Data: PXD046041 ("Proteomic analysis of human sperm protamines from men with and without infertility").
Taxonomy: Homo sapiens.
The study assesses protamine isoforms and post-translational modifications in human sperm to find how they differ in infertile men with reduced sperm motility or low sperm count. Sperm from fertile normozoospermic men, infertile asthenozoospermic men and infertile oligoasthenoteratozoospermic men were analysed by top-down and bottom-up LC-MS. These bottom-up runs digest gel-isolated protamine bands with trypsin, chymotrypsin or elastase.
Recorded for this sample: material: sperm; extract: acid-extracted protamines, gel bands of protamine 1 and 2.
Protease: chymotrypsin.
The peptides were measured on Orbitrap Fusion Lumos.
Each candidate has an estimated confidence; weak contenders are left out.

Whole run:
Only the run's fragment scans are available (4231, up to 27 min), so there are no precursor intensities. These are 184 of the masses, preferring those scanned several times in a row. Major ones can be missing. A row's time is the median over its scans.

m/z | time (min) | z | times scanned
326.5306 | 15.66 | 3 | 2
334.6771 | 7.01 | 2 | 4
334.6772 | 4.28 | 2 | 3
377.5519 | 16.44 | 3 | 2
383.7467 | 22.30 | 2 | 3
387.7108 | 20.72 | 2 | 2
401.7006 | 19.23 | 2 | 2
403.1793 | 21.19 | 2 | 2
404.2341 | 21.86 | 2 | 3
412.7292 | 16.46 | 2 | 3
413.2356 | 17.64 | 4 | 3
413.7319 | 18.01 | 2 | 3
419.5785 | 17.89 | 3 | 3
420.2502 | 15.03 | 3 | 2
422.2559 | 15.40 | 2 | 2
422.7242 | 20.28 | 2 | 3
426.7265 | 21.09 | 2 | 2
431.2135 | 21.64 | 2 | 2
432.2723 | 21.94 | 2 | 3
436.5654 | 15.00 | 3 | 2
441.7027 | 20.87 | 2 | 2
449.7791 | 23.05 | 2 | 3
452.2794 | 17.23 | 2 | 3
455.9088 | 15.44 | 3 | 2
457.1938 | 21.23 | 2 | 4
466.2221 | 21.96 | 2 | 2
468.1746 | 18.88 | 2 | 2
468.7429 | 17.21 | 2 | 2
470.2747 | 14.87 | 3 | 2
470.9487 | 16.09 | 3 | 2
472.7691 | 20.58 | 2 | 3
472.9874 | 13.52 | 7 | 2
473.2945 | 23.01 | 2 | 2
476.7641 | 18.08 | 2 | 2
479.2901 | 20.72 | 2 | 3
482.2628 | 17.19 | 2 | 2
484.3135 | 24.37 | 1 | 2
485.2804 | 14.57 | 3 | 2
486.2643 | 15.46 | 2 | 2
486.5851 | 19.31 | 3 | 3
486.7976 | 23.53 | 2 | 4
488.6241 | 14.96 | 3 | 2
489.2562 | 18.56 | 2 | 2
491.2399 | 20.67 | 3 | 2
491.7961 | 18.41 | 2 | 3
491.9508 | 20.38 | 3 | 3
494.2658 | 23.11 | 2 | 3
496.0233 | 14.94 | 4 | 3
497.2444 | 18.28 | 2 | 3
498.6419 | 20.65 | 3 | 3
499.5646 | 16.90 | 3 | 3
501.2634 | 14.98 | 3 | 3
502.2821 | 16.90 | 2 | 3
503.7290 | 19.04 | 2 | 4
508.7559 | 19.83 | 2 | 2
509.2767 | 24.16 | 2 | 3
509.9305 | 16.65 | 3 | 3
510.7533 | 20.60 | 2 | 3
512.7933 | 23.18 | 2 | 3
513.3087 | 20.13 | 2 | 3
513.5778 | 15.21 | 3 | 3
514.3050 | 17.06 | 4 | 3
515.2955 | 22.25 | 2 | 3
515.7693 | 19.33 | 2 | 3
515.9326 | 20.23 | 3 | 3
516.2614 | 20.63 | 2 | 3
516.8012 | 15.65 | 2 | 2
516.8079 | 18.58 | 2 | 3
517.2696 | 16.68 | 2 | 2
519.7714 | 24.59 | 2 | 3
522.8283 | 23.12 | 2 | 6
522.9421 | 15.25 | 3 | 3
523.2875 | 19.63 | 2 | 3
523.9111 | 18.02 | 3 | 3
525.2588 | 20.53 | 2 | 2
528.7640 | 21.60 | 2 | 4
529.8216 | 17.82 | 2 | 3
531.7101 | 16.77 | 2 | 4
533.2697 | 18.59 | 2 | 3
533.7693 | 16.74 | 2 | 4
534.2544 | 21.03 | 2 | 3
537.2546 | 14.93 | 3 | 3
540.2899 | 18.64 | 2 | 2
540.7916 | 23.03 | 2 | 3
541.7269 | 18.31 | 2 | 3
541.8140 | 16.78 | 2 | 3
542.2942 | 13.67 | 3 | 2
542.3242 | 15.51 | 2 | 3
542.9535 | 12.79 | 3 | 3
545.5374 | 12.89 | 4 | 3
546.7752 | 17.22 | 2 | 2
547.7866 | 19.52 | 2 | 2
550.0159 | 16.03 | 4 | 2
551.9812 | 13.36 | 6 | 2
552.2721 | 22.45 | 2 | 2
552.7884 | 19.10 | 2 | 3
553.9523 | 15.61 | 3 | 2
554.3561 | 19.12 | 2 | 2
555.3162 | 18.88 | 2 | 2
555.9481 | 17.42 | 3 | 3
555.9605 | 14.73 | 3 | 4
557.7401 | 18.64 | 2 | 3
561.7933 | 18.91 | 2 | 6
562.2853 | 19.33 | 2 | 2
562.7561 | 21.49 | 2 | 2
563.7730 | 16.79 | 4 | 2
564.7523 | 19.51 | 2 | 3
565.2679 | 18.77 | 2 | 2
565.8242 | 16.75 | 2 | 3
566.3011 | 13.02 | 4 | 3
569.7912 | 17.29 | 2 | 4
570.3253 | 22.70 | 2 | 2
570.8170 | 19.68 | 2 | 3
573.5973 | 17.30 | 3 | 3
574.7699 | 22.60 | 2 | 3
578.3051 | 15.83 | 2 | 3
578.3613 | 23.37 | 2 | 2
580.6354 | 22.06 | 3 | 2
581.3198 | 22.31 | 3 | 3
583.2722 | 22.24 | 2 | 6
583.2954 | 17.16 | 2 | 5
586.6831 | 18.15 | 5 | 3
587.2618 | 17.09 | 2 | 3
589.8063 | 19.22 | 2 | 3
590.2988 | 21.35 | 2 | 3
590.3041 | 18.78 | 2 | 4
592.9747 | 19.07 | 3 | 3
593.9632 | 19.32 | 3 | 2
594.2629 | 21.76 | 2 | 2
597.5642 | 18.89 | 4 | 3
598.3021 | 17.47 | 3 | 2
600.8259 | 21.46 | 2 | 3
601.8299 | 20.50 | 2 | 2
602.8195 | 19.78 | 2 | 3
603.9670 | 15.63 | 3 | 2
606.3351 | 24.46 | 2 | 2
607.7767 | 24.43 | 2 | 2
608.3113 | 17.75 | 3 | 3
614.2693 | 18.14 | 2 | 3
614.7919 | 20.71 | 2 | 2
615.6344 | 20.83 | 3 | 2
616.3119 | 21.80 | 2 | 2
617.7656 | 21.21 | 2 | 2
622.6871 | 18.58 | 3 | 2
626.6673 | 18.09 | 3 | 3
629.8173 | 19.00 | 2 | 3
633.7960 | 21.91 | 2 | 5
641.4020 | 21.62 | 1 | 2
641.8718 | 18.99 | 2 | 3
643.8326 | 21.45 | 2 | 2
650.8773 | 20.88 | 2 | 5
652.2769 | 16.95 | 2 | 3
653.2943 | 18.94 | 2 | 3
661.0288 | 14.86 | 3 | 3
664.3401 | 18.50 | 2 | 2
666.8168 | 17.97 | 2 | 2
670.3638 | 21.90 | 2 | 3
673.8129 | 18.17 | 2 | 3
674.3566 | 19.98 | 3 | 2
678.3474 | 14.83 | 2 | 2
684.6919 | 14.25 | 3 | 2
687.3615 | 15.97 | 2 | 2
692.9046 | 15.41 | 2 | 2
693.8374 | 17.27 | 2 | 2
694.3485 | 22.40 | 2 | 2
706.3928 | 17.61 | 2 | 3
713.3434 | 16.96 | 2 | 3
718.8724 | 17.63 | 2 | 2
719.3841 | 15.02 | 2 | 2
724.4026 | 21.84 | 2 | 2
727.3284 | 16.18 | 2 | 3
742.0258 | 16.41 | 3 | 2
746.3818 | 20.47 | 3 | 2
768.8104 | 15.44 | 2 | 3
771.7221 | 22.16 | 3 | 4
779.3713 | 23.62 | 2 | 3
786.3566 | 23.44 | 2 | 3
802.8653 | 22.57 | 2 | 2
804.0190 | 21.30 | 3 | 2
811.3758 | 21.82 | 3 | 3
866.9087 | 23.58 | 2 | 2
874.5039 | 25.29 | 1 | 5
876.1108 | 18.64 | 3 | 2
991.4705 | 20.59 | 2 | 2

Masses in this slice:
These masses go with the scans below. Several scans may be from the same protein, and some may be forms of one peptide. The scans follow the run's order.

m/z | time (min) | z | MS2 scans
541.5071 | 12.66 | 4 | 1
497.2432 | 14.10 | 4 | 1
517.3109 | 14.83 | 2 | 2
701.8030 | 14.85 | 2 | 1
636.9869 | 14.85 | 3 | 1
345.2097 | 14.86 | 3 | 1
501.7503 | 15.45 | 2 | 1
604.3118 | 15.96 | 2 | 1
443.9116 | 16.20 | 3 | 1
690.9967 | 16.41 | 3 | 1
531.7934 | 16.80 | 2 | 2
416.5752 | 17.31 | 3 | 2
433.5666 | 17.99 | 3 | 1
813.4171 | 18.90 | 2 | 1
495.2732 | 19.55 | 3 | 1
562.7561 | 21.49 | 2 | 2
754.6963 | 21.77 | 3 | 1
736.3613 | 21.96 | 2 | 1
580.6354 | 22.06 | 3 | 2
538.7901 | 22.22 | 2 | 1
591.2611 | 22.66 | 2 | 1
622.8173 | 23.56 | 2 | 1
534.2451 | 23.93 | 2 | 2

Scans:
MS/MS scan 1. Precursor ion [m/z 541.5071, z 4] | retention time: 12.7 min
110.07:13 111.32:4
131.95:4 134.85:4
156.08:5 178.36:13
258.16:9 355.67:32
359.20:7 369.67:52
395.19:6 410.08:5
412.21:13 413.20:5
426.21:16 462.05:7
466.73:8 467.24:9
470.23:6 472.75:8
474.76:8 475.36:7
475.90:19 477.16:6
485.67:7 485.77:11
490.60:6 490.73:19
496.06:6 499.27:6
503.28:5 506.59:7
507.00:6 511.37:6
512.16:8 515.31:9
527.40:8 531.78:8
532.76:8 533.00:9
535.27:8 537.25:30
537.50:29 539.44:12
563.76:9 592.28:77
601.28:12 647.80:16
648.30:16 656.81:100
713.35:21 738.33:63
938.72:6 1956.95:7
Plausible peptides:
* WREEHIEGGHSNTDRPSR 0.99
Protein: L-amino-acid oxidase (IL4I1, Q96RQ9)
What each peak is: 110.07: imm(H), 258.16: y4^2, 359.20: y3, 369.67: b5^2, 395.19: y11^3, 426.21: b6^2, 466.73: y8^2, 475.90: y13^3, 490.73: b7^2, 515.31: y4, 535.27: y9^2, 537.25: parent-17^4, 563.76: y10^2, 592.28: y11^2, 601.28: b4, 647.80: y12-18^2, 648.30: y12-17^2, 656.81: y12^2, 713.35: y13^2, 738.33: b5

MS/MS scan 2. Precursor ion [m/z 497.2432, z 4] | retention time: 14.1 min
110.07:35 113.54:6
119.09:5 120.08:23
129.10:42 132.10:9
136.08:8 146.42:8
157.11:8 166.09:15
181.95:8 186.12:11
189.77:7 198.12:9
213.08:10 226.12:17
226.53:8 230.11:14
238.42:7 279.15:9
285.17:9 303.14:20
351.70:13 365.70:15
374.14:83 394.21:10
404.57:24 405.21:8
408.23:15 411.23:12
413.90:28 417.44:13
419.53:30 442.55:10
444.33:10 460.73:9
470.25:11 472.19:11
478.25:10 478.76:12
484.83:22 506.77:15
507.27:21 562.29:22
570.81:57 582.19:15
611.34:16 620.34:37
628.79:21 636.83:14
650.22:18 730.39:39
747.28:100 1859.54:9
Plausible peptides:
* RQKTSEPQGKVPC[Carbamidomethyl]GEHF at M+1 0.85
* anything else 0.15
Protein: Protein FAM209B (FAM209B, Q5JX69)
What each peak is: 110.07: imm(H), 120.08: imm(F), 166.09: y1, 285.17: b2, 303.14: y2, 365.70: b6^2, 405.21: b7-18^2, 411.23: internal PQGK, 413.90: b11^3, 478.25: b8^2, 506.77: b9^2, 570.81: b10^2, 611.34: b11-18^2, 620.34: b11^2, 730.39: b6

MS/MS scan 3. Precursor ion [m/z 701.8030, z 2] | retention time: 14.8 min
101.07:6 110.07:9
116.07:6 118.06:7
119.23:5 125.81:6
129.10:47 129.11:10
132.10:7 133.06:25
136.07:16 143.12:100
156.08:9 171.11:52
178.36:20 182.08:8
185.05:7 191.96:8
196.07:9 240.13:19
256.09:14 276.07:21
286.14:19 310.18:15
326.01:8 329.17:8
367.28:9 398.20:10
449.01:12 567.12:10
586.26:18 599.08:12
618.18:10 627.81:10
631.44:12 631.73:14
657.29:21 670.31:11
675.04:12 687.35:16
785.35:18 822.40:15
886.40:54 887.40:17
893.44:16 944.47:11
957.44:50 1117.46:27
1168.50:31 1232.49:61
Plausible peptides:
* AVDC[Carbamidomethyl]ATQAM[Oxidation]EKY 0.99
Protein: Dynein light chain 2, cytoplasmic (DYNLL2, Q96FJ2)
What each peak is: 101.07: imm(Q), 136.07: imm(Y), 143.12: a2, 171.11: b2, 182.08: y1, 276.07: internal DC[Carbamidomethyl], 286.14: b3, 310.18: y2, 586.26: y4, 657.29: y5, 785.35: y6, 822.40: y7-64, 886.40: y7, 893.44: y8-64, 957.44: y8, 1117.46: y9, 1168.50: y10-64, 1232.49: y10

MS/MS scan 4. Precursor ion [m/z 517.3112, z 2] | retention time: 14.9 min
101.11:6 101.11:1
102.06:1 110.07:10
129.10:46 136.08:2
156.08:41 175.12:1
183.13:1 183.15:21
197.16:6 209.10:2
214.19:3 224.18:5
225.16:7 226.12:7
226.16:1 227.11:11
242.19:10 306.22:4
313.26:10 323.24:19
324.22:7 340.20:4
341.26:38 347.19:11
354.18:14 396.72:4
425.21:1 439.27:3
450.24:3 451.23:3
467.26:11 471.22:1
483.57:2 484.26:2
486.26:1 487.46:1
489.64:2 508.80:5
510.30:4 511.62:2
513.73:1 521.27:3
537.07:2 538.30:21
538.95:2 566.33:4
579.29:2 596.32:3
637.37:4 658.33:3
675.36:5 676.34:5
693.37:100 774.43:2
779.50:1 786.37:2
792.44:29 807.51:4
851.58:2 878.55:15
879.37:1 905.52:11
Plausible peptides:
* KLVPQQLAH 0.99
Protein: Cytochrome c oxidase subunit 5B, mitochondrial (COX5B, P10606)
What each peak is: 101.11: a1, 110.07: imm(H), 156.08: y1, 209.10: y2-18, 214.19: a2, 224.18: b2-18, 225.16: b2-17, 226.12: y4-17^2, 227.11: y2, 242.19: b2, 313.26: a3, 323.24: b3-18, 324.22: b3-17, 340.20: y3, 341.26: b3, 347.19: y6^2, 354.18: internal PQQ, 396.72: y7^2, 451.23: y4-17, 467.26: internal PQQL, 508.80: parent-17^2, 538.30: internal PQQLA, 579.29: y5-17, 596.32: y5, 676.34: y6-17, 693.37: y6, 792.44: y7, 807.51: b7, 878.55: b8, 905.52: y8

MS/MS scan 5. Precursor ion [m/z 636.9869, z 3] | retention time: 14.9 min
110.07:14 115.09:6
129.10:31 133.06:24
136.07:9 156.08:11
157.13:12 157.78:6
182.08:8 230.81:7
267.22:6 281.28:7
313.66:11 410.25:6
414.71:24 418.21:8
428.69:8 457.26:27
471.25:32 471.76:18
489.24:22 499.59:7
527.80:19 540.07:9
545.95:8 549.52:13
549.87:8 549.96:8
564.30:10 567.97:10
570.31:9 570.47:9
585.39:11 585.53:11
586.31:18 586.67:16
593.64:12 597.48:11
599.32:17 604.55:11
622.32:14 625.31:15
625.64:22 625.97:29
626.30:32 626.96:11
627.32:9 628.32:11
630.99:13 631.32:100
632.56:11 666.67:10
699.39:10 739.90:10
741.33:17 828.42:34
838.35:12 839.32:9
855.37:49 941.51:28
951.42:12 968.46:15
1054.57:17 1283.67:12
Plausible peptides:
* KRTSPEELLNDHAREN 0.99
Protein: Sperm protein associated with the nucleus on the X chromosome B1 (SPANXB1, Q9NS25) (or a close relative)
What each peak is: 110.07: imm(H), 133.06: y1, 313.66: y5^2, 414.71: b7^2, 418.21: y3, 471.25: b8^2, 489.24: y4, 527.80: b9^2, 626.30: y5, 630.99: parent-18^3, 631.32: parent-17^3, 699.39: b6, 741.33: y6, 828.42: b7, 838.35: y7-17, 855.37: y7, 941.51: b8, 951.42: y8-17, 968.46: y8, 1054.57: b9, 1283.67: b11

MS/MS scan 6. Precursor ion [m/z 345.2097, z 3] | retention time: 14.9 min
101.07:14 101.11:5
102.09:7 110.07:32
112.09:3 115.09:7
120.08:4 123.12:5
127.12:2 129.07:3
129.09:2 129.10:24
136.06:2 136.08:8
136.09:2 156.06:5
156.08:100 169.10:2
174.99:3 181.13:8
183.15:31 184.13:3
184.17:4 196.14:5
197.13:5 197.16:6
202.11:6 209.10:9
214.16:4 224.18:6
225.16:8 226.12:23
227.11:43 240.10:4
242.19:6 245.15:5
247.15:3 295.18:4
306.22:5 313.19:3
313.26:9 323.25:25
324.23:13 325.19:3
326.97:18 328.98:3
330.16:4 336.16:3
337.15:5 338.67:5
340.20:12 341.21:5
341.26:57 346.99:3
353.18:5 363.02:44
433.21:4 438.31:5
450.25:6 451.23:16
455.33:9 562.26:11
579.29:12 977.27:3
The same neutral mass as scan 4, at another charge and at about the same time. Shared peaks include scan 4's b2, b3, y1, y2 and y3.
Plausible peptides:
* KLVPQQLAH 0.99
Protein: Cytochrome c oxidase subunit 5B, mitochondrial (COX5B, P10606)
What each peak is: 101.07: imm(Q), 101.11: a1, 110.07: imm(H), 156.08: y1, 197.13: internal VP, 209.10: y2-18, 224.18: b2-18, 225.16: b2-17, 226.12: y4-17^2, 227.11: y2, 242.19: b2, 313.19: internal QLA, 313.26: a3, 323.25: b3-18, 324.23: b3-17, 325.19: internal VPQ, 338.67: y6-17^2, 340.20: y3, 341.26: b3, 438.31: b4, 450.25: y4-18, 451.23: y4-17, 579.29: y5-17

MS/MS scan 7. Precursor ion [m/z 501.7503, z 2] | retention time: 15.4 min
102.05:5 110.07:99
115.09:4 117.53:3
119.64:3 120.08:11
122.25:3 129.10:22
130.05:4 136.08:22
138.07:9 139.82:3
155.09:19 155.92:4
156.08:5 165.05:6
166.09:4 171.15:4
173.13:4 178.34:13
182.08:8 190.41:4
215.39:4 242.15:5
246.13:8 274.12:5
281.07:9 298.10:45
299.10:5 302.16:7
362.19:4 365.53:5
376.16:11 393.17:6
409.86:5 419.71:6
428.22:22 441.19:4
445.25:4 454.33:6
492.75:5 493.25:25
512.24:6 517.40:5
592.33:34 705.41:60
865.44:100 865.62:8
Plausible peptides:
* HC[Carbamidomethyl]IVGRNF 0.99
Protein: Dynein light chain 2, cytoplasmic (DYNLL2, Q96FJ2) (or a close relative)
What each peak is: 110.07: imm(H), 120.08: imm(F), 166.09: y1, 246.13: internal C[Carbamidomethyl]I-28, 274.12: internal C[Carbamidomethyl]I, 298.10: b2, 362.19: b6^2, 393.17: b3-18, 492.75: parent-18^2, 493.25: y4, 592.33: y5, 705.41: y6, 865.44: y7

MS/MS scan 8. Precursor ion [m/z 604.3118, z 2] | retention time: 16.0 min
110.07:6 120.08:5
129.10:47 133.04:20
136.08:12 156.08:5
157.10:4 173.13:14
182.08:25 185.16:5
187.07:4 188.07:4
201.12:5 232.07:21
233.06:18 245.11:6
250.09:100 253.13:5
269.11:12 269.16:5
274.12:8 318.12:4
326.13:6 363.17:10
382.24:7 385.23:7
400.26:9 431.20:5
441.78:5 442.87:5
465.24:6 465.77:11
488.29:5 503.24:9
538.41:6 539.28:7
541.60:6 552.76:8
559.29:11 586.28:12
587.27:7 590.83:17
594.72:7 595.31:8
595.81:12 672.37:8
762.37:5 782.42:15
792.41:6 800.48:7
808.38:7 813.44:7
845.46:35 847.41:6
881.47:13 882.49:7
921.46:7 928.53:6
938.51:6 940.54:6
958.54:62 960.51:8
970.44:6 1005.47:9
Plausible peptides:
* GTKIKDAMIC[Carbamidomethyl]A 0.90
Protein: Chymotrypsinogen A (P00766, Bos taurus), a common contaminant
What each peak is: 133.04: imm(C(cam)), 232.07: y2-18, 250.09: y2, 269.16: b3-18, 318.12: internal DAM, 363.17: y3, 382.24: b4-18, 400.26: b4, 431.20: internal DAMI, 595.31: parent-18^2, 808.38: y7, 845.46: b8, 921.46: y8, 958.54: b9

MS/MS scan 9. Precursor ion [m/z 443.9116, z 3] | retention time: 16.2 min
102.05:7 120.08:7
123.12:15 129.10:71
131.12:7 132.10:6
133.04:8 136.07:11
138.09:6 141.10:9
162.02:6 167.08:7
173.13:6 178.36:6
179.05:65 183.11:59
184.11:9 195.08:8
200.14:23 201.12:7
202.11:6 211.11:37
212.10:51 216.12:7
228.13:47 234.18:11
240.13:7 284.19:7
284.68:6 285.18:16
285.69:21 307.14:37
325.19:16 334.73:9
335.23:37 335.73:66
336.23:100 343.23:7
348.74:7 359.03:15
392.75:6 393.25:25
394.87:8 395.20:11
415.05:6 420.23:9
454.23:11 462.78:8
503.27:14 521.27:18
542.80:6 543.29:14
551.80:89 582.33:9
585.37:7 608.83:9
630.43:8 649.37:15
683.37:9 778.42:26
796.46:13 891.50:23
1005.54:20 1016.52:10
Plausible peptides:
* LNPNLEKTIKC[Carbamidomethyl] 0.99
Protein: Lysozyme-like protein 4 (LYZL4, Q96KX0)
What each peak is: 102.05: imm(E), 133.04: imm(C(cam)), 179.05: y1, 200.14: a2, 211.11: b2-17, 228.13: b2, 307.14: y2, 325.19: b3, 420.23: y3, 454.23: internal PNLE, 503.27: y8^2, 521.27: y4, 542.80: y9-18^2, 543.29: y9-17^2, 551.80: y9^2, 582.33: internal PNLEK, 608.83: y10^2, 649.37: y5, 683.37: internal PNLEKT, 778.42: y6, 891.50: y7, 1005.54: y8

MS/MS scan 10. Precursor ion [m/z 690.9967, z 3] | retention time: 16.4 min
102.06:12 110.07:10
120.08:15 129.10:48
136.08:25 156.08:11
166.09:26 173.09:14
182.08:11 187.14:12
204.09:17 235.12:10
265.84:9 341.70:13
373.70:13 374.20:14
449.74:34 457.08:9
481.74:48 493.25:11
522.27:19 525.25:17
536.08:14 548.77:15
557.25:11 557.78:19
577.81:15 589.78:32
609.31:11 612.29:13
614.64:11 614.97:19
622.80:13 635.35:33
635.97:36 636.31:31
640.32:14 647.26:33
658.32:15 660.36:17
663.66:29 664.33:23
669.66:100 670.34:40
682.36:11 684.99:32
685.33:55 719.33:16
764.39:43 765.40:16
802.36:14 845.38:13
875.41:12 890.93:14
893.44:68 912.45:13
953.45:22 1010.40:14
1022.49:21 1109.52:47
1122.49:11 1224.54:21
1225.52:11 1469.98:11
Plausible peptides:
* ARKM[Oxidation]KDTDSEEEIREAF 0.99
Protein: Calmodulin-1 (CALM1, P0DP23)
What each peak is: 102.06: imm(E), 120.08: imm(F), 166.09: y1, 373.70: b6^2, 481.74: b8^2, 522.27: y4, 525.25: b9^2, 589.78: b10^2, 635.35: y5, 669.66: parent-64^3, 684.99: parent-18^3, 685.33: parent-17^3, 764.39: y6, 875.41: y7-18, 893.44: y7, 953.45: b16^2, 1022.49: y8, 1109.52: y9, 1224.54: y10

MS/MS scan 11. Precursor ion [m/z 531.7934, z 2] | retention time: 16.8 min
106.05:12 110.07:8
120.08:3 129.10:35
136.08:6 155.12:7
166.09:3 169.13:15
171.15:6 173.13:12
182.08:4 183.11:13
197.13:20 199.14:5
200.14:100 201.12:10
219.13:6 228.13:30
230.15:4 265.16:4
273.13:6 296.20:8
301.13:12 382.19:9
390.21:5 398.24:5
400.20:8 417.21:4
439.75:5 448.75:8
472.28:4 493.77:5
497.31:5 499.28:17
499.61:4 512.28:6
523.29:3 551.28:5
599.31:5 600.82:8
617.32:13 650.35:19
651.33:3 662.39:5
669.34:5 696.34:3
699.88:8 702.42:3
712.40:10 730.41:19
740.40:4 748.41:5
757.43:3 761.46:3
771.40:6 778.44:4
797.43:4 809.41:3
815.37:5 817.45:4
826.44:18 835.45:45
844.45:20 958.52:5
Plausible peptides:
* NLGGSKSISIS 0.90
What each peak is: 106.05: y1, 200.14: a2, 201.12: y2-18, 219.13: y2, 228.13: b2, 523.29: parent-17^2, 740.40: b8-17, 757.43: b8, 778.44: y8, 817.45: y9-18, 826.44: b9-18, 835.45: y9, 844.45: b9

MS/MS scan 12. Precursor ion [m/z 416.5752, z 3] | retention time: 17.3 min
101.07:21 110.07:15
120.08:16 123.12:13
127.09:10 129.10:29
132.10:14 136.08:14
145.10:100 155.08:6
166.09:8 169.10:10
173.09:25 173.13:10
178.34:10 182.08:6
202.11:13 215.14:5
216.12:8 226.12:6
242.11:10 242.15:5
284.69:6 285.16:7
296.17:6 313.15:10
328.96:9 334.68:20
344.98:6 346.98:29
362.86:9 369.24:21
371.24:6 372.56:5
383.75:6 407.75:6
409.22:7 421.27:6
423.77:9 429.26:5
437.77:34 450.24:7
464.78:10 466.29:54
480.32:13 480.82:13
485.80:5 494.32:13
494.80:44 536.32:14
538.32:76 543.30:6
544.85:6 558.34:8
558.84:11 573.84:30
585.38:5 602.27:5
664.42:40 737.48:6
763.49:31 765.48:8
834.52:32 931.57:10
Plausible peptides:
* TASGPAVKRITF 0.99
Protein: L-amino-acid oxidase (IL4I1, Q96RQ9)
What each peak is: 120.08: imm(F), 145.10: a2, 155.08: b2-18, 166.09: y1, 169.10: internal PA, 173.09: b2, 215.14: internal IT, 226.12: internal GPA, 242.11: b3-18, 313.15: internal ASGP, 371.24: internal RIT, 466.29: y8^2, 485.80: y9-18^2, 494.80: y9^2, 536.32: y4, 538.32: y10^2, 573.84: y11^2, 664.42: y5, 763.49: y6, 834.52: y7, 931.57: y8

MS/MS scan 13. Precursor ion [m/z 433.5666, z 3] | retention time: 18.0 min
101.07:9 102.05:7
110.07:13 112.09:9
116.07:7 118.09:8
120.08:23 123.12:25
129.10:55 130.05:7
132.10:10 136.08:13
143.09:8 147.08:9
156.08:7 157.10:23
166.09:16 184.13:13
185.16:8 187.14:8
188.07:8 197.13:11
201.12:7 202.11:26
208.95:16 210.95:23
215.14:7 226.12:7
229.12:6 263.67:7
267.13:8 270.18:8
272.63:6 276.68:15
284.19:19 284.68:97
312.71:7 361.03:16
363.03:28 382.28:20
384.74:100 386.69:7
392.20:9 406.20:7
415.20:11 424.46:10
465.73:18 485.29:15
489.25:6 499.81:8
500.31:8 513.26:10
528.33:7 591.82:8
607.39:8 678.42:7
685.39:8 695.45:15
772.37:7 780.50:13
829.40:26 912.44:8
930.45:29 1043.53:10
Plausible peptides:
* VGVLTGPDRHTF 0.99
Protein: Profilin-3 (PFN3, P60673)
What each peak is: 110.07: imm(H), 112.09: imm(R-17), 120.08: imm(F), 129.10: a2, 157.10: b2, 166.09: y1, 267.13: y2, 270.18: internal GVL, 386.69: y6^2, 406.20: y7-18^2, 415.20: y7^2, 465.73: y8^2, 513.26: y9-18^2, 772.37: y6, 829.40: y7, 912.44: y8-18, 930.45: y8, 1043.53: y9

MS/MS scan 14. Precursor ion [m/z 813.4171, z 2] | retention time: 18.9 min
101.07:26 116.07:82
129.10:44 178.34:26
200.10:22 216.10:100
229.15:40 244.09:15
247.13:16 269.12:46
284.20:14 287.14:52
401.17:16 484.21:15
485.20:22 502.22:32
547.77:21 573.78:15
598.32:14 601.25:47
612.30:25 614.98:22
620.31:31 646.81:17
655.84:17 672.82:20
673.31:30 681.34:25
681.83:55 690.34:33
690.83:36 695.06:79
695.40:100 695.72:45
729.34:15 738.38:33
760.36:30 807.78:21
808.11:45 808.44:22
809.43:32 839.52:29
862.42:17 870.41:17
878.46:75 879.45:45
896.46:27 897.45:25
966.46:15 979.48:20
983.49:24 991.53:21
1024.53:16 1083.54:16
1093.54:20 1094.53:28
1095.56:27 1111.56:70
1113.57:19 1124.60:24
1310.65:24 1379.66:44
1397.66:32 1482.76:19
Plausible peptides:
* TNANTPDRLQQASLP 0.99
Protein: Chymotrypsinogen A (P00766, Bos taurus), a common contaminant
What each peak is: 101.07: imm(Q), 116.07: y1, 200.10: internal QA, 216.10: b2, 229.15: y2, 269.12: b3-18, 287.14: b3, 401.17: b4, 484.21: b5-18, 485.20: b5-17, 502.22: b5, 547.77: b10-17^2, 620.31: b11^2, 646.81: b12-18^2, 655.84: b12^2, 690.34: b13-18^2, 690.83: b13-17^2, 870.41: b8, 966.46: b9-17, 983.49: b9, 1093.54: b10-18, 1094.53: b10-17, 1111.56: b10, 1124.60: y10, 1310.65: b12, 1379.66: b13-18, 1397.66: b13

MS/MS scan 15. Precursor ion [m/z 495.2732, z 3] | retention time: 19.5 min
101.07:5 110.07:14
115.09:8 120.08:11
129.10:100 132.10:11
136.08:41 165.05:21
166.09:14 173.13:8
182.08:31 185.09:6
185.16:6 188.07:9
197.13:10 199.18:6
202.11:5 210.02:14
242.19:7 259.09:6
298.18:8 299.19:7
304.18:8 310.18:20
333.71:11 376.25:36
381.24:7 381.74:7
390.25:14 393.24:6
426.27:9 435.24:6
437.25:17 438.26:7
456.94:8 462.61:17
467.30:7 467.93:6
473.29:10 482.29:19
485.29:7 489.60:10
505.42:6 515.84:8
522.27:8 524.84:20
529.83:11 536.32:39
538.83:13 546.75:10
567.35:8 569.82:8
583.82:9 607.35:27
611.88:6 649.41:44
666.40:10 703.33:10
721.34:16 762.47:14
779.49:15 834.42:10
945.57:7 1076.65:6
Plausible peptides:
* KTSESSTILVVRY at M+1 0.90
Protein: Sperm protein associated with the nucleus on the X chromosome B1 (SPANXB1, Q9NS25) (or a close relative)
What each peak is: 136.08: imm(Y), 182.08: y1, 437.25: y3, 536.32: y4, 583.82: y10^2, 649.41: y5, 703.33: b7-18, 721.34: b7, 762.47: y6, 834.42: b8

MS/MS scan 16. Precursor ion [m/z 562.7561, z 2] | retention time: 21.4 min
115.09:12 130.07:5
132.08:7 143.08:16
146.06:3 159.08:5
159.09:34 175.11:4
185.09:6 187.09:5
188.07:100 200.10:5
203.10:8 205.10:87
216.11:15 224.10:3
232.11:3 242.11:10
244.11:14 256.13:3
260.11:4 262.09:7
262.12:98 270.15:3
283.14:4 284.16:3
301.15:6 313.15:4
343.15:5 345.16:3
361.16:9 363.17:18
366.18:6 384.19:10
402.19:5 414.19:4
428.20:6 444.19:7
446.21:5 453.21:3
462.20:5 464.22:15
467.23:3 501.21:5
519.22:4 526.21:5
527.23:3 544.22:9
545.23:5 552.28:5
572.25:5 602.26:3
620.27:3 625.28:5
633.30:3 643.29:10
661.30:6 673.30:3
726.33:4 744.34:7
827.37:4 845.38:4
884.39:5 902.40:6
Plausible peptides:
* AAGTTC[Carbamidomethyl]VTTGW 0.99
Protein: Chymotrypsinogen A (P00766, Bos taurus), a common contaminant
What each peak is: 115.09: a2, 143.08: b2, 159.08: internal GT, 159.09: imm(W), 175.11: internal TT-28, 185.09: internal TT-18, 187.09: y1-18, 200.10: b3, 203.10: internal TT, 205.10: y1, 232.11: internal C[Carbamidomethyl]V-28, 244.11: y2-18, 260.11: internal C[Carbamidomethyl]V, 262.09: internal TC[Carbamidomethyl], 262.12: y2, 283.14: b4-18, 301.15: b4, 343.15: internal TC[Carbamidomethyl]V-18, 345.16: y3-18, 361.16: internal TC[Carbamidomethyl]V, 363.17: y3, 384.19: b5-18, 446.21: y4-18, 462.20: internal TTC[Carbamidomethyl]V, 464.22: y4, 544.22: b6-18, 633.30: a7, 643.29: b7-18, 661.30: b7, 744.34: b8-18, 845.38: b9-18, 902.40: b10-18

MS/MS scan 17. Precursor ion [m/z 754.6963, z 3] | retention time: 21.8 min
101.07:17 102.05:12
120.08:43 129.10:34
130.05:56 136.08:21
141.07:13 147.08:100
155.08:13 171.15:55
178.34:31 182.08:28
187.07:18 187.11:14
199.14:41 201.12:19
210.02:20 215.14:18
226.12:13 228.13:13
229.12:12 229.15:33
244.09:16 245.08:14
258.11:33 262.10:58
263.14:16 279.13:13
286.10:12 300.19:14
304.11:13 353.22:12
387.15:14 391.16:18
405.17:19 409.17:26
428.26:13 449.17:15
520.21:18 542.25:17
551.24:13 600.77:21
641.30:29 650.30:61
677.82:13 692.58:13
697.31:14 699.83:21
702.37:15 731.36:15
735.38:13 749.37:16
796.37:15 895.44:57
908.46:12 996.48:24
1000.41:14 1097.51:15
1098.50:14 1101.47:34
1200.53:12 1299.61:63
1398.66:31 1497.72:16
Plausible peptides:
* VVTAAHC[Carbamidomethyl]GVTTSDVVVAGEFDQ 0.99
Protein: Chymotrypsinogen A (P00766, Bos taurus), a common contaminant
What each peak is: 101.07: imm(Q), 102.05: imm(E), 120.08: imm(F), 130.05: y1-17, 147.08: y1, 171.15: a2, 187.07: internal GE, 199.14: b2, 201.12: internal VT, 228.13: internal VAG, 244.09: y2-18, 245.08: y2-17, 258.11: internal AGE, 262.10: y2, 286.10: internal TSD-18, 300.19: b3, 304.11: internal TSD, 353.22: b4-18, 391.16: y3-18, 409.17: y3, 449.17: internal GEFD, 520.21: y4-18, 641.30: b13-18^2, 650.30: b13^2, 699.83: b14^2, 749.37: b15^2, 796.37: b8, 895.44: b9, 996.48: b10, 1299.61: b13, 1398.66: b14, 1497.72: b15

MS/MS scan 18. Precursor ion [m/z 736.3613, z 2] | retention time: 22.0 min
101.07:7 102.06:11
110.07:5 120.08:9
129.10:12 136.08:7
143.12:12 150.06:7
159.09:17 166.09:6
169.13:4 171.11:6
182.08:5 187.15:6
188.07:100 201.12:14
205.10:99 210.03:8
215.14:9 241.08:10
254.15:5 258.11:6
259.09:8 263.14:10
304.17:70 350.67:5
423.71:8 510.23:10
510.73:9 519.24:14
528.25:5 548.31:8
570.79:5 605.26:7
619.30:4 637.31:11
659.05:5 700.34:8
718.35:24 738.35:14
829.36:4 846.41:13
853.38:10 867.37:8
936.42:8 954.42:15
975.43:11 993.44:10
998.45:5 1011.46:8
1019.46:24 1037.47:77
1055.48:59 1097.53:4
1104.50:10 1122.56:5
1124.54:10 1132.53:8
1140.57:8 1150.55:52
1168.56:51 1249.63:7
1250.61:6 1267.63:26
Plausible peptides:
* GINNTHTDTTIVW 0.99
Protein: PIK3R3 upstream open reading frame protein (P3R3URF, A0A087WWA1)
What each peak is: 110.07: imm(H), 143.12: a2, 159.09: imm(W), 171.11: b2, 187.15: internal TI-28, 205.10: y1, 215.14: internal TI, 304.17: y2, 519.24: b10-18^2, 528.25: b10^2, 619.30: b6-18, 637.31: b6, 738.35: b7, 853.38: b8, 936.42: b9-18, 954.42: b9, 1037.47: b10-18, 1055.48: b10, 1140.57: a11, 1150.55: b11-18, 1168.56: b11, 1249.63: b12-18, 1250.61: b12-17, 1267.63: b12

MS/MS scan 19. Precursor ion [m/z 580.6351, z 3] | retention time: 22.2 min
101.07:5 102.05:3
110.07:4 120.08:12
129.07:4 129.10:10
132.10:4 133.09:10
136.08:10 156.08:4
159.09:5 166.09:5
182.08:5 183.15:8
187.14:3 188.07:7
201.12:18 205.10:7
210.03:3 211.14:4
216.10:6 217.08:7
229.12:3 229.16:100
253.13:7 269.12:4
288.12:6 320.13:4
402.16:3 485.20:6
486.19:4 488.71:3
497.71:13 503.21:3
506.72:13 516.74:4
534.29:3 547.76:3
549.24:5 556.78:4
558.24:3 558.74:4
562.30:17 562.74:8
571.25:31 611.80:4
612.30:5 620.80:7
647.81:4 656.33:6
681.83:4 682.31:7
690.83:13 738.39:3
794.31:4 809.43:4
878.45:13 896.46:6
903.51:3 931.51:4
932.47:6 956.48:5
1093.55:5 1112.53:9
Plausible peptides:
* TN[Deamidated]ANTPDRLQQASLPL 0.85
* TNAN[Deamidated]TPDRLQQASLPL 0.15
Protein: Chymotrypsinogen A (P00766, Bos taurus), a common contaminant
What each peak is (first sequence): 101.07: imm(Q), 132.10: y1, 211.14: y2-18, 217.08: b2, 229.16: y2, 288.12: b3, 402.16: b4, 485.20: b5-18, 486.19: b5-17, 503.21: b5, 547.76: b10-18^2, 556.78: b10^2, 611.80: b11-18^2, 612.30: b11-17^2, 620.80: b11^2, 647.81: b12-17^2, 656.33: b12^2, 690.83: b13-18^2, 738.39: internal PDRLQQ, 1112.53: b10

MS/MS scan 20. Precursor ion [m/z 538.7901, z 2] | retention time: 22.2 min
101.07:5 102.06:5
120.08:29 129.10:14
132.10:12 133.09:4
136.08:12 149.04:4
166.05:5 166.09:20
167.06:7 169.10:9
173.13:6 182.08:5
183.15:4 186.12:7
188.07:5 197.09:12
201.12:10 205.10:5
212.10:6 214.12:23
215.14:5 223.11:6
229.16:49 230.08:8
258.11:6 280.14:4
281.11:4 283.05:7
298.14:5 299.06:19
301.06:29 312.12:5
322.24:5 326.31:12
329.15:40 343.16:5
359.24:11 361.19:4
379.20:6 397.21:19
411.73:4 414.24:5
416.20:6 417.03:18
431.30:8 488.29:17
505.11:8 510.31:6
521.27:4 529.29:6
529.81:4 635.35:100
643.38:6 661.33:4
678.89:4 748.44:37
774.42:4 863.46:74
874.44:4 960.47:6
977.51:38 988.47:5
Plausible peptides:
* VNDIFERIA 0.99
Protein: Histone H2B type 1-L (H2BC13, Q99880) (or a close relative)
What each peak is: 102.06: imm(E), 120.08: imm(F), 186.12: a2, 197.09: b2-17, 214.12: b2, 230.08: internal ND, 312.12: b3-17, 329.15: b3, 343.16: internal NDI, 359.24: y3, 488.29: y4, 635.35: y5, 748.44: y6, 863.46: y7, 874.44: b7, 960.47: y8-17, 977.51: y8

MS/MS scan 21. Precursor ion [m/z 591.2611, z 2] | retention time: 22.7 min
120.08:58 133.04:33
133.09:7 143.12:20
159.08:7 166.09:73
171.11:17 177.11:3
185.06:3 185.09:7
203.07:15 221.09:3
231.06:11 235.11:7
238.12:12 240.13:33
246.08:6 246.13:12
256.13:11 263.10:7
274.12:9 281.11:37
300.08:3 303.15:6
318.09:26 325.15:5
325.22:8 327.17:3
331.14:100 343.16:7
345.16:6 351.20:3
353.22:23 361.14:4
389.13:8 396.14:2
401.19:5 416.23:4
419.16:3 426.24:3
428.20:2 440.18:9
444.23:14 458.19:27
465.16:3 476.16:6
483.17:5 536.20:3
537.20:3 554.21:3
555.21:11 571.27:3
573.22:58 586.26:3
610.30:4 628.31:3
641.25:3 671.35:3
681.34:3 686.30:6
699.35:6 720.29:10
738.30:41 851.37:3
Plausible peptides:
* AVC[Carbamidomethyl]LPSASDDF 0.99
Protein: Chymotrypsinogen A (P00766, Bos taurus), a common contaminant
What each peak is: 120.08: imm(F), 133.04: imm(C(cam)), 143.12: a2, 159.08: internal SA, 166.09: y1, 171.11: b2, 185.06: internal SD-18, 185.09: internal PS, 203.07: internal SD, 231.06: internal DD, 238.12: internal PSA-18, 246.13: internal C[Carbamidomethyl]L-28, 256.13: internal PSA, 263.10: y2-18, 274.12: internal C[Carbamidomethyl]L, 281.11: y2, 300.08: internal SDD-18, 303.15: a3, 318.09: internal SDD, 331.14: b3, 343.16: internal PSAS, 361.14: internal SASD, 389.13: internal ASDD, 396.14: y3, 416.23: a4, 444.23: b4, 458.19: internal PSASD, 465.16: y4-18, 483.17: y4, 536.20: y5-18, 554.21: y5, 573.22: internal PSASDD, 610.30: b6-18, 628.31: b6, 641.25: y6, 671.35: a7, 681.34: b7-18, 699.35: b7, 720.29: y7-18, 738.30: y7, 851.37: y8

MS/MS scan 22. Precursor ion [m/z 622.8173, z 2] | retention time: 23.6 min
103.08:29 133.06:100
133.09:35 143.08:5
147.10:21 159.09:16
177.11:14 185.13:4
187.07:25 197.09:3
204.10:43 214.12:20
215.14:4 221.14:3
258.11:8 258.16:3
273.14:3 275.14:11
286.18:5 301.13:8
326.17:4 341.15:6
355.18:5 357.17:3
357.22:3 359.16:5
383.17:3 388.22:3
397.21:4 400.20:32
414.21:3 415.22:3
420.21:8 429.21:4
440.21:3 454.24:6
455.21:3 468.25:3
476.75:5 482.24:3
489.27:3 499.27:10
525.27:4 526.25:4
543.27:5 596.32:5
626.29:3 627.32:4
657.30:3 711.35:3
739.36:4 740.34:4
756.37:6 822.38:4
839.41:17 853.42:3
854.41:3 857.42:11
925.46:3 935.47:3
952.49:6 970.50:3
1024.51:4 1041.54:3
Plausible peptides:
* VNWVQQ[Deamidated]TLAAN 0.90
* VNWVQ[Deamidated]QTLAAN 0.10
Protein: Chymotrypsinogen A (P00766, Bos taurus), a common contaminant
What each peak is (first sequence): 133.06: y1, 143.08: internal AA, 159.09: imm(W), 185.13: internal LA, 187.07: y2-17, 197.09: b2-17, 204.10: y2, 214.12: b2, 215.14: internal TL, 258.11: y3-17, 273.14: internal NW-28, 275.14: y3, 301.13: internal NW, 341.15: internal QQ[Deamidated]T-18, 359.16: internal QQ[Deamidated]T, 383.17: b3-17, 388.22: y4, 400.20: b3, 414.21: internal WVQ, 482.24: b4-17, 489.27: y5, 499.27: b4, 627.32: b5, 756.37: b6, 839.41: b7-18, 857.42: b7, 952.49: b8-18, 970.50: b8, 1024.51: b9-17, 1041.54: b9

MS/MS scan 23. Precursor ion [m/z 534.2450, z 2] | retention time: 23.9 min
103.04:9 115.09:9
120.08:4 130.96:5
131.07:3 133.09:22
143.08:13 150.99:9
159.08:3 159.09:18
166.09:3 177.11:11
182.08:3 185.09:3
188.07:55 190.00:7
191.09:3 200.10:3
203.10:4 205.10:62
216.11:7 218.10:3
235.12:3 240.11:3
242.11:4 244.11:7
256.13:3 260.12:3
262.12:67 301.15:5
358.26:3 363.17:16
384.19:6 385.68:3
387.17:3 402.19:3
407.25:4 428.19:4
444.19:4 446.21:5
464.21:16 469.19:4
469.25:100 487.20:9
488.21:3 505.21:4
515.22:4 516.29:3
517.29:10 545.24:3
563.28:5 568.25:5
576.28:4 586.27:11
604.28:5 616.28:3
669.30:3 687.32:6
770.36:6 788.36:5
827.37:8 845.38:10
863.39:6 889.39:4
Relative to scan 16, the neutral mass is about 57.02 Da lighter. Shared peaks include that scan's b2, b3, b4, y1, y2, y3 and y4. Shifted by that mass: that scan's b7 to 604.28.
Plausible peptides:
* AAGTTCVTTGW 0.99
Protein: Chymotrypsinogen A (P00766, Bos taurus), a common contaminant
What each peak is: 115.09: a2, 143.08: b2, 159.08: internal GT, 159.09: imm(W), 185.09: internal TT-18, 200.10: b3, 203.10: internal TT, 205.10: y1, 242.11: internal GTT-18, 244.11: y2-18, 260.12: internal GTT, 262.12: y2, 301.15: b4, 363.17: y3, 384.19: b5-18, 446.21: y4-18, 464.21: y4, 487.20: b6-18, 505.21: b6, 563.28: y5, 576.28: a7, 586.27: b7-18, 604.28: b7, 687.32: b8-18, 788.36: b9-18, 845.38: b10-18, 863.39: b10

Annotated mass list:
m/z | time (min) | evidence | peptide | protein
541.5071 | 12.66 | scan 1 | WREEHIEGGHSNTDRPSR | IL4I1
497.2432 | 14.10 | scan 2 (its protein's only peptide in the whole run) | RQKTSEPQGKVPC[Carbamidomethyl]GEHF at M+1 | FAM209B (rests on one peptide)
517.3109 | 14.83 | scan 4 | KLVPQQLAH | COX5B
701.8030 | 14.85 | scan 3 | AVDC[Carbamidomethyl]ATQAM[Oxidation]EKY | DYNLL2
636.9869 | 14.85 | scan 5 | KRTSPEELLNDHAREN | SPANXB1 (or a close relative)
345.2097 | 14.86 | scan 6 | KLVPQQLAH | COX5B
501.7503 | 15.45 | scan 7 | HC[Carbamidomethyl]IVGRNF | DYNLL2 (or a close relative)
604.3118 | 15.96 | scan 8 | GTKIKDAMIC[Carbamidomethyl]A | Chymotrypsinogen A (P00766) of Bos taurus, a contaminant
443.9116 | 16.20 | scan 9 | LNPNLEKTIKC[Carbamidomethyl] | LYZL4
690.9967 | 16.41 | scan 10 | ARKM[Oxidation]KDTDSEEEIREAF | CALM1
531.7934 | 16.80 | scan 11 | NLGGSKSISIS | -
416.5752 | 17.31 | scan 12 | TASGPAVKRITF | IL4I1
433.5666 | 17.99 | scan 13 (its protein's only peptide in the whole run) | VGVLTGPDRHTF | PFN3 (rests on one peptide)
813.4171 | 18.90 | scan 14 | TNANTPDRLQQASLP | Chymotrypsinogen A (P00766) of Bos taurus, a contaminant
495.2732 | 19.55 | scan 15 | KTSESSTILVVRY at M+1 | SPANXB1 (or a close relative)
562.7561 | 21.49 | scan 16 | AAGTTC[Carbamidomethyl]VTTGW | Chymotrypsinogen A (P00766) of Bos taurus, a contaminant
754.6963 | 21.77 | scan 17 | VVTAAHC[Carbamidomethyl]GVTTSDVVVAGEFDQ | Chymotrypsinogen A (P00766) of Bos taurus, a contaminant
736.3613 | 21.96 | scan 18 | GINNTHTDTTIVW | P3R3URF
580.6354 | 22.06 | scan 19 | TN[Deamidated]ANTPDRLQQASLPL (site uncertain) | Chymotrypsinogen A (P00766) of Bos taurus, a contaminant
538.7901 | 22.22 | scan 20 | VNDIFERIA | H2BC13 (or a close relative)
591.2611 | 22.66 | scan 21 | AVC[Carbamidomethyl]LPSASDDF | Chymotrypsinogen A (P00766) of Bos taurus, a contaminant
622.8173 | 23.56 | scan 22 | VNWVQQ[Deamidated]TLAAN (site uncertain) | Chymotrypsinogen A (P00766) of Bos taurus, a contaminant
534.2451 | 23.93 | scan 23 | AAGTTCVTTGW | Chymotrypsinogen A (P00766) of Bos taurus, a contaminant

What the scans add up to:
- Scans 1 and 12: 2 peptides of L-amino-acid oxidase (IL4I1, Q96RQ9). These scans cover residues 321-332 and 364-381 of its 567 residues.
- Scans 3 and 7: 2 peptides of Dynein light chain 2, cytoplasmic (DYNLL2, Q96FJ2). These scans cover residues 21-32 and 55-62 of its 89 residues. 1 of the peptides could also come from a close relative.
- Scans 5 and 15: 2 peptides of Sperm protein associated with the nucleus on the X chromosome B1 (SPANXB1, Q9NS25). These scans cover residues 49-61 and 66-81 of its 103 residues. Each could also come from a close relative.
- Scans 8, 14, 16, 17, 19, 21, 22 and 23: 7 peptides of Chymotrypsinogen A (P00766, Bos taurus), a common contaminant. These scans cover residues 52-73, 120-141, 147-162, 173-183 and 235-245 of its 245 residues.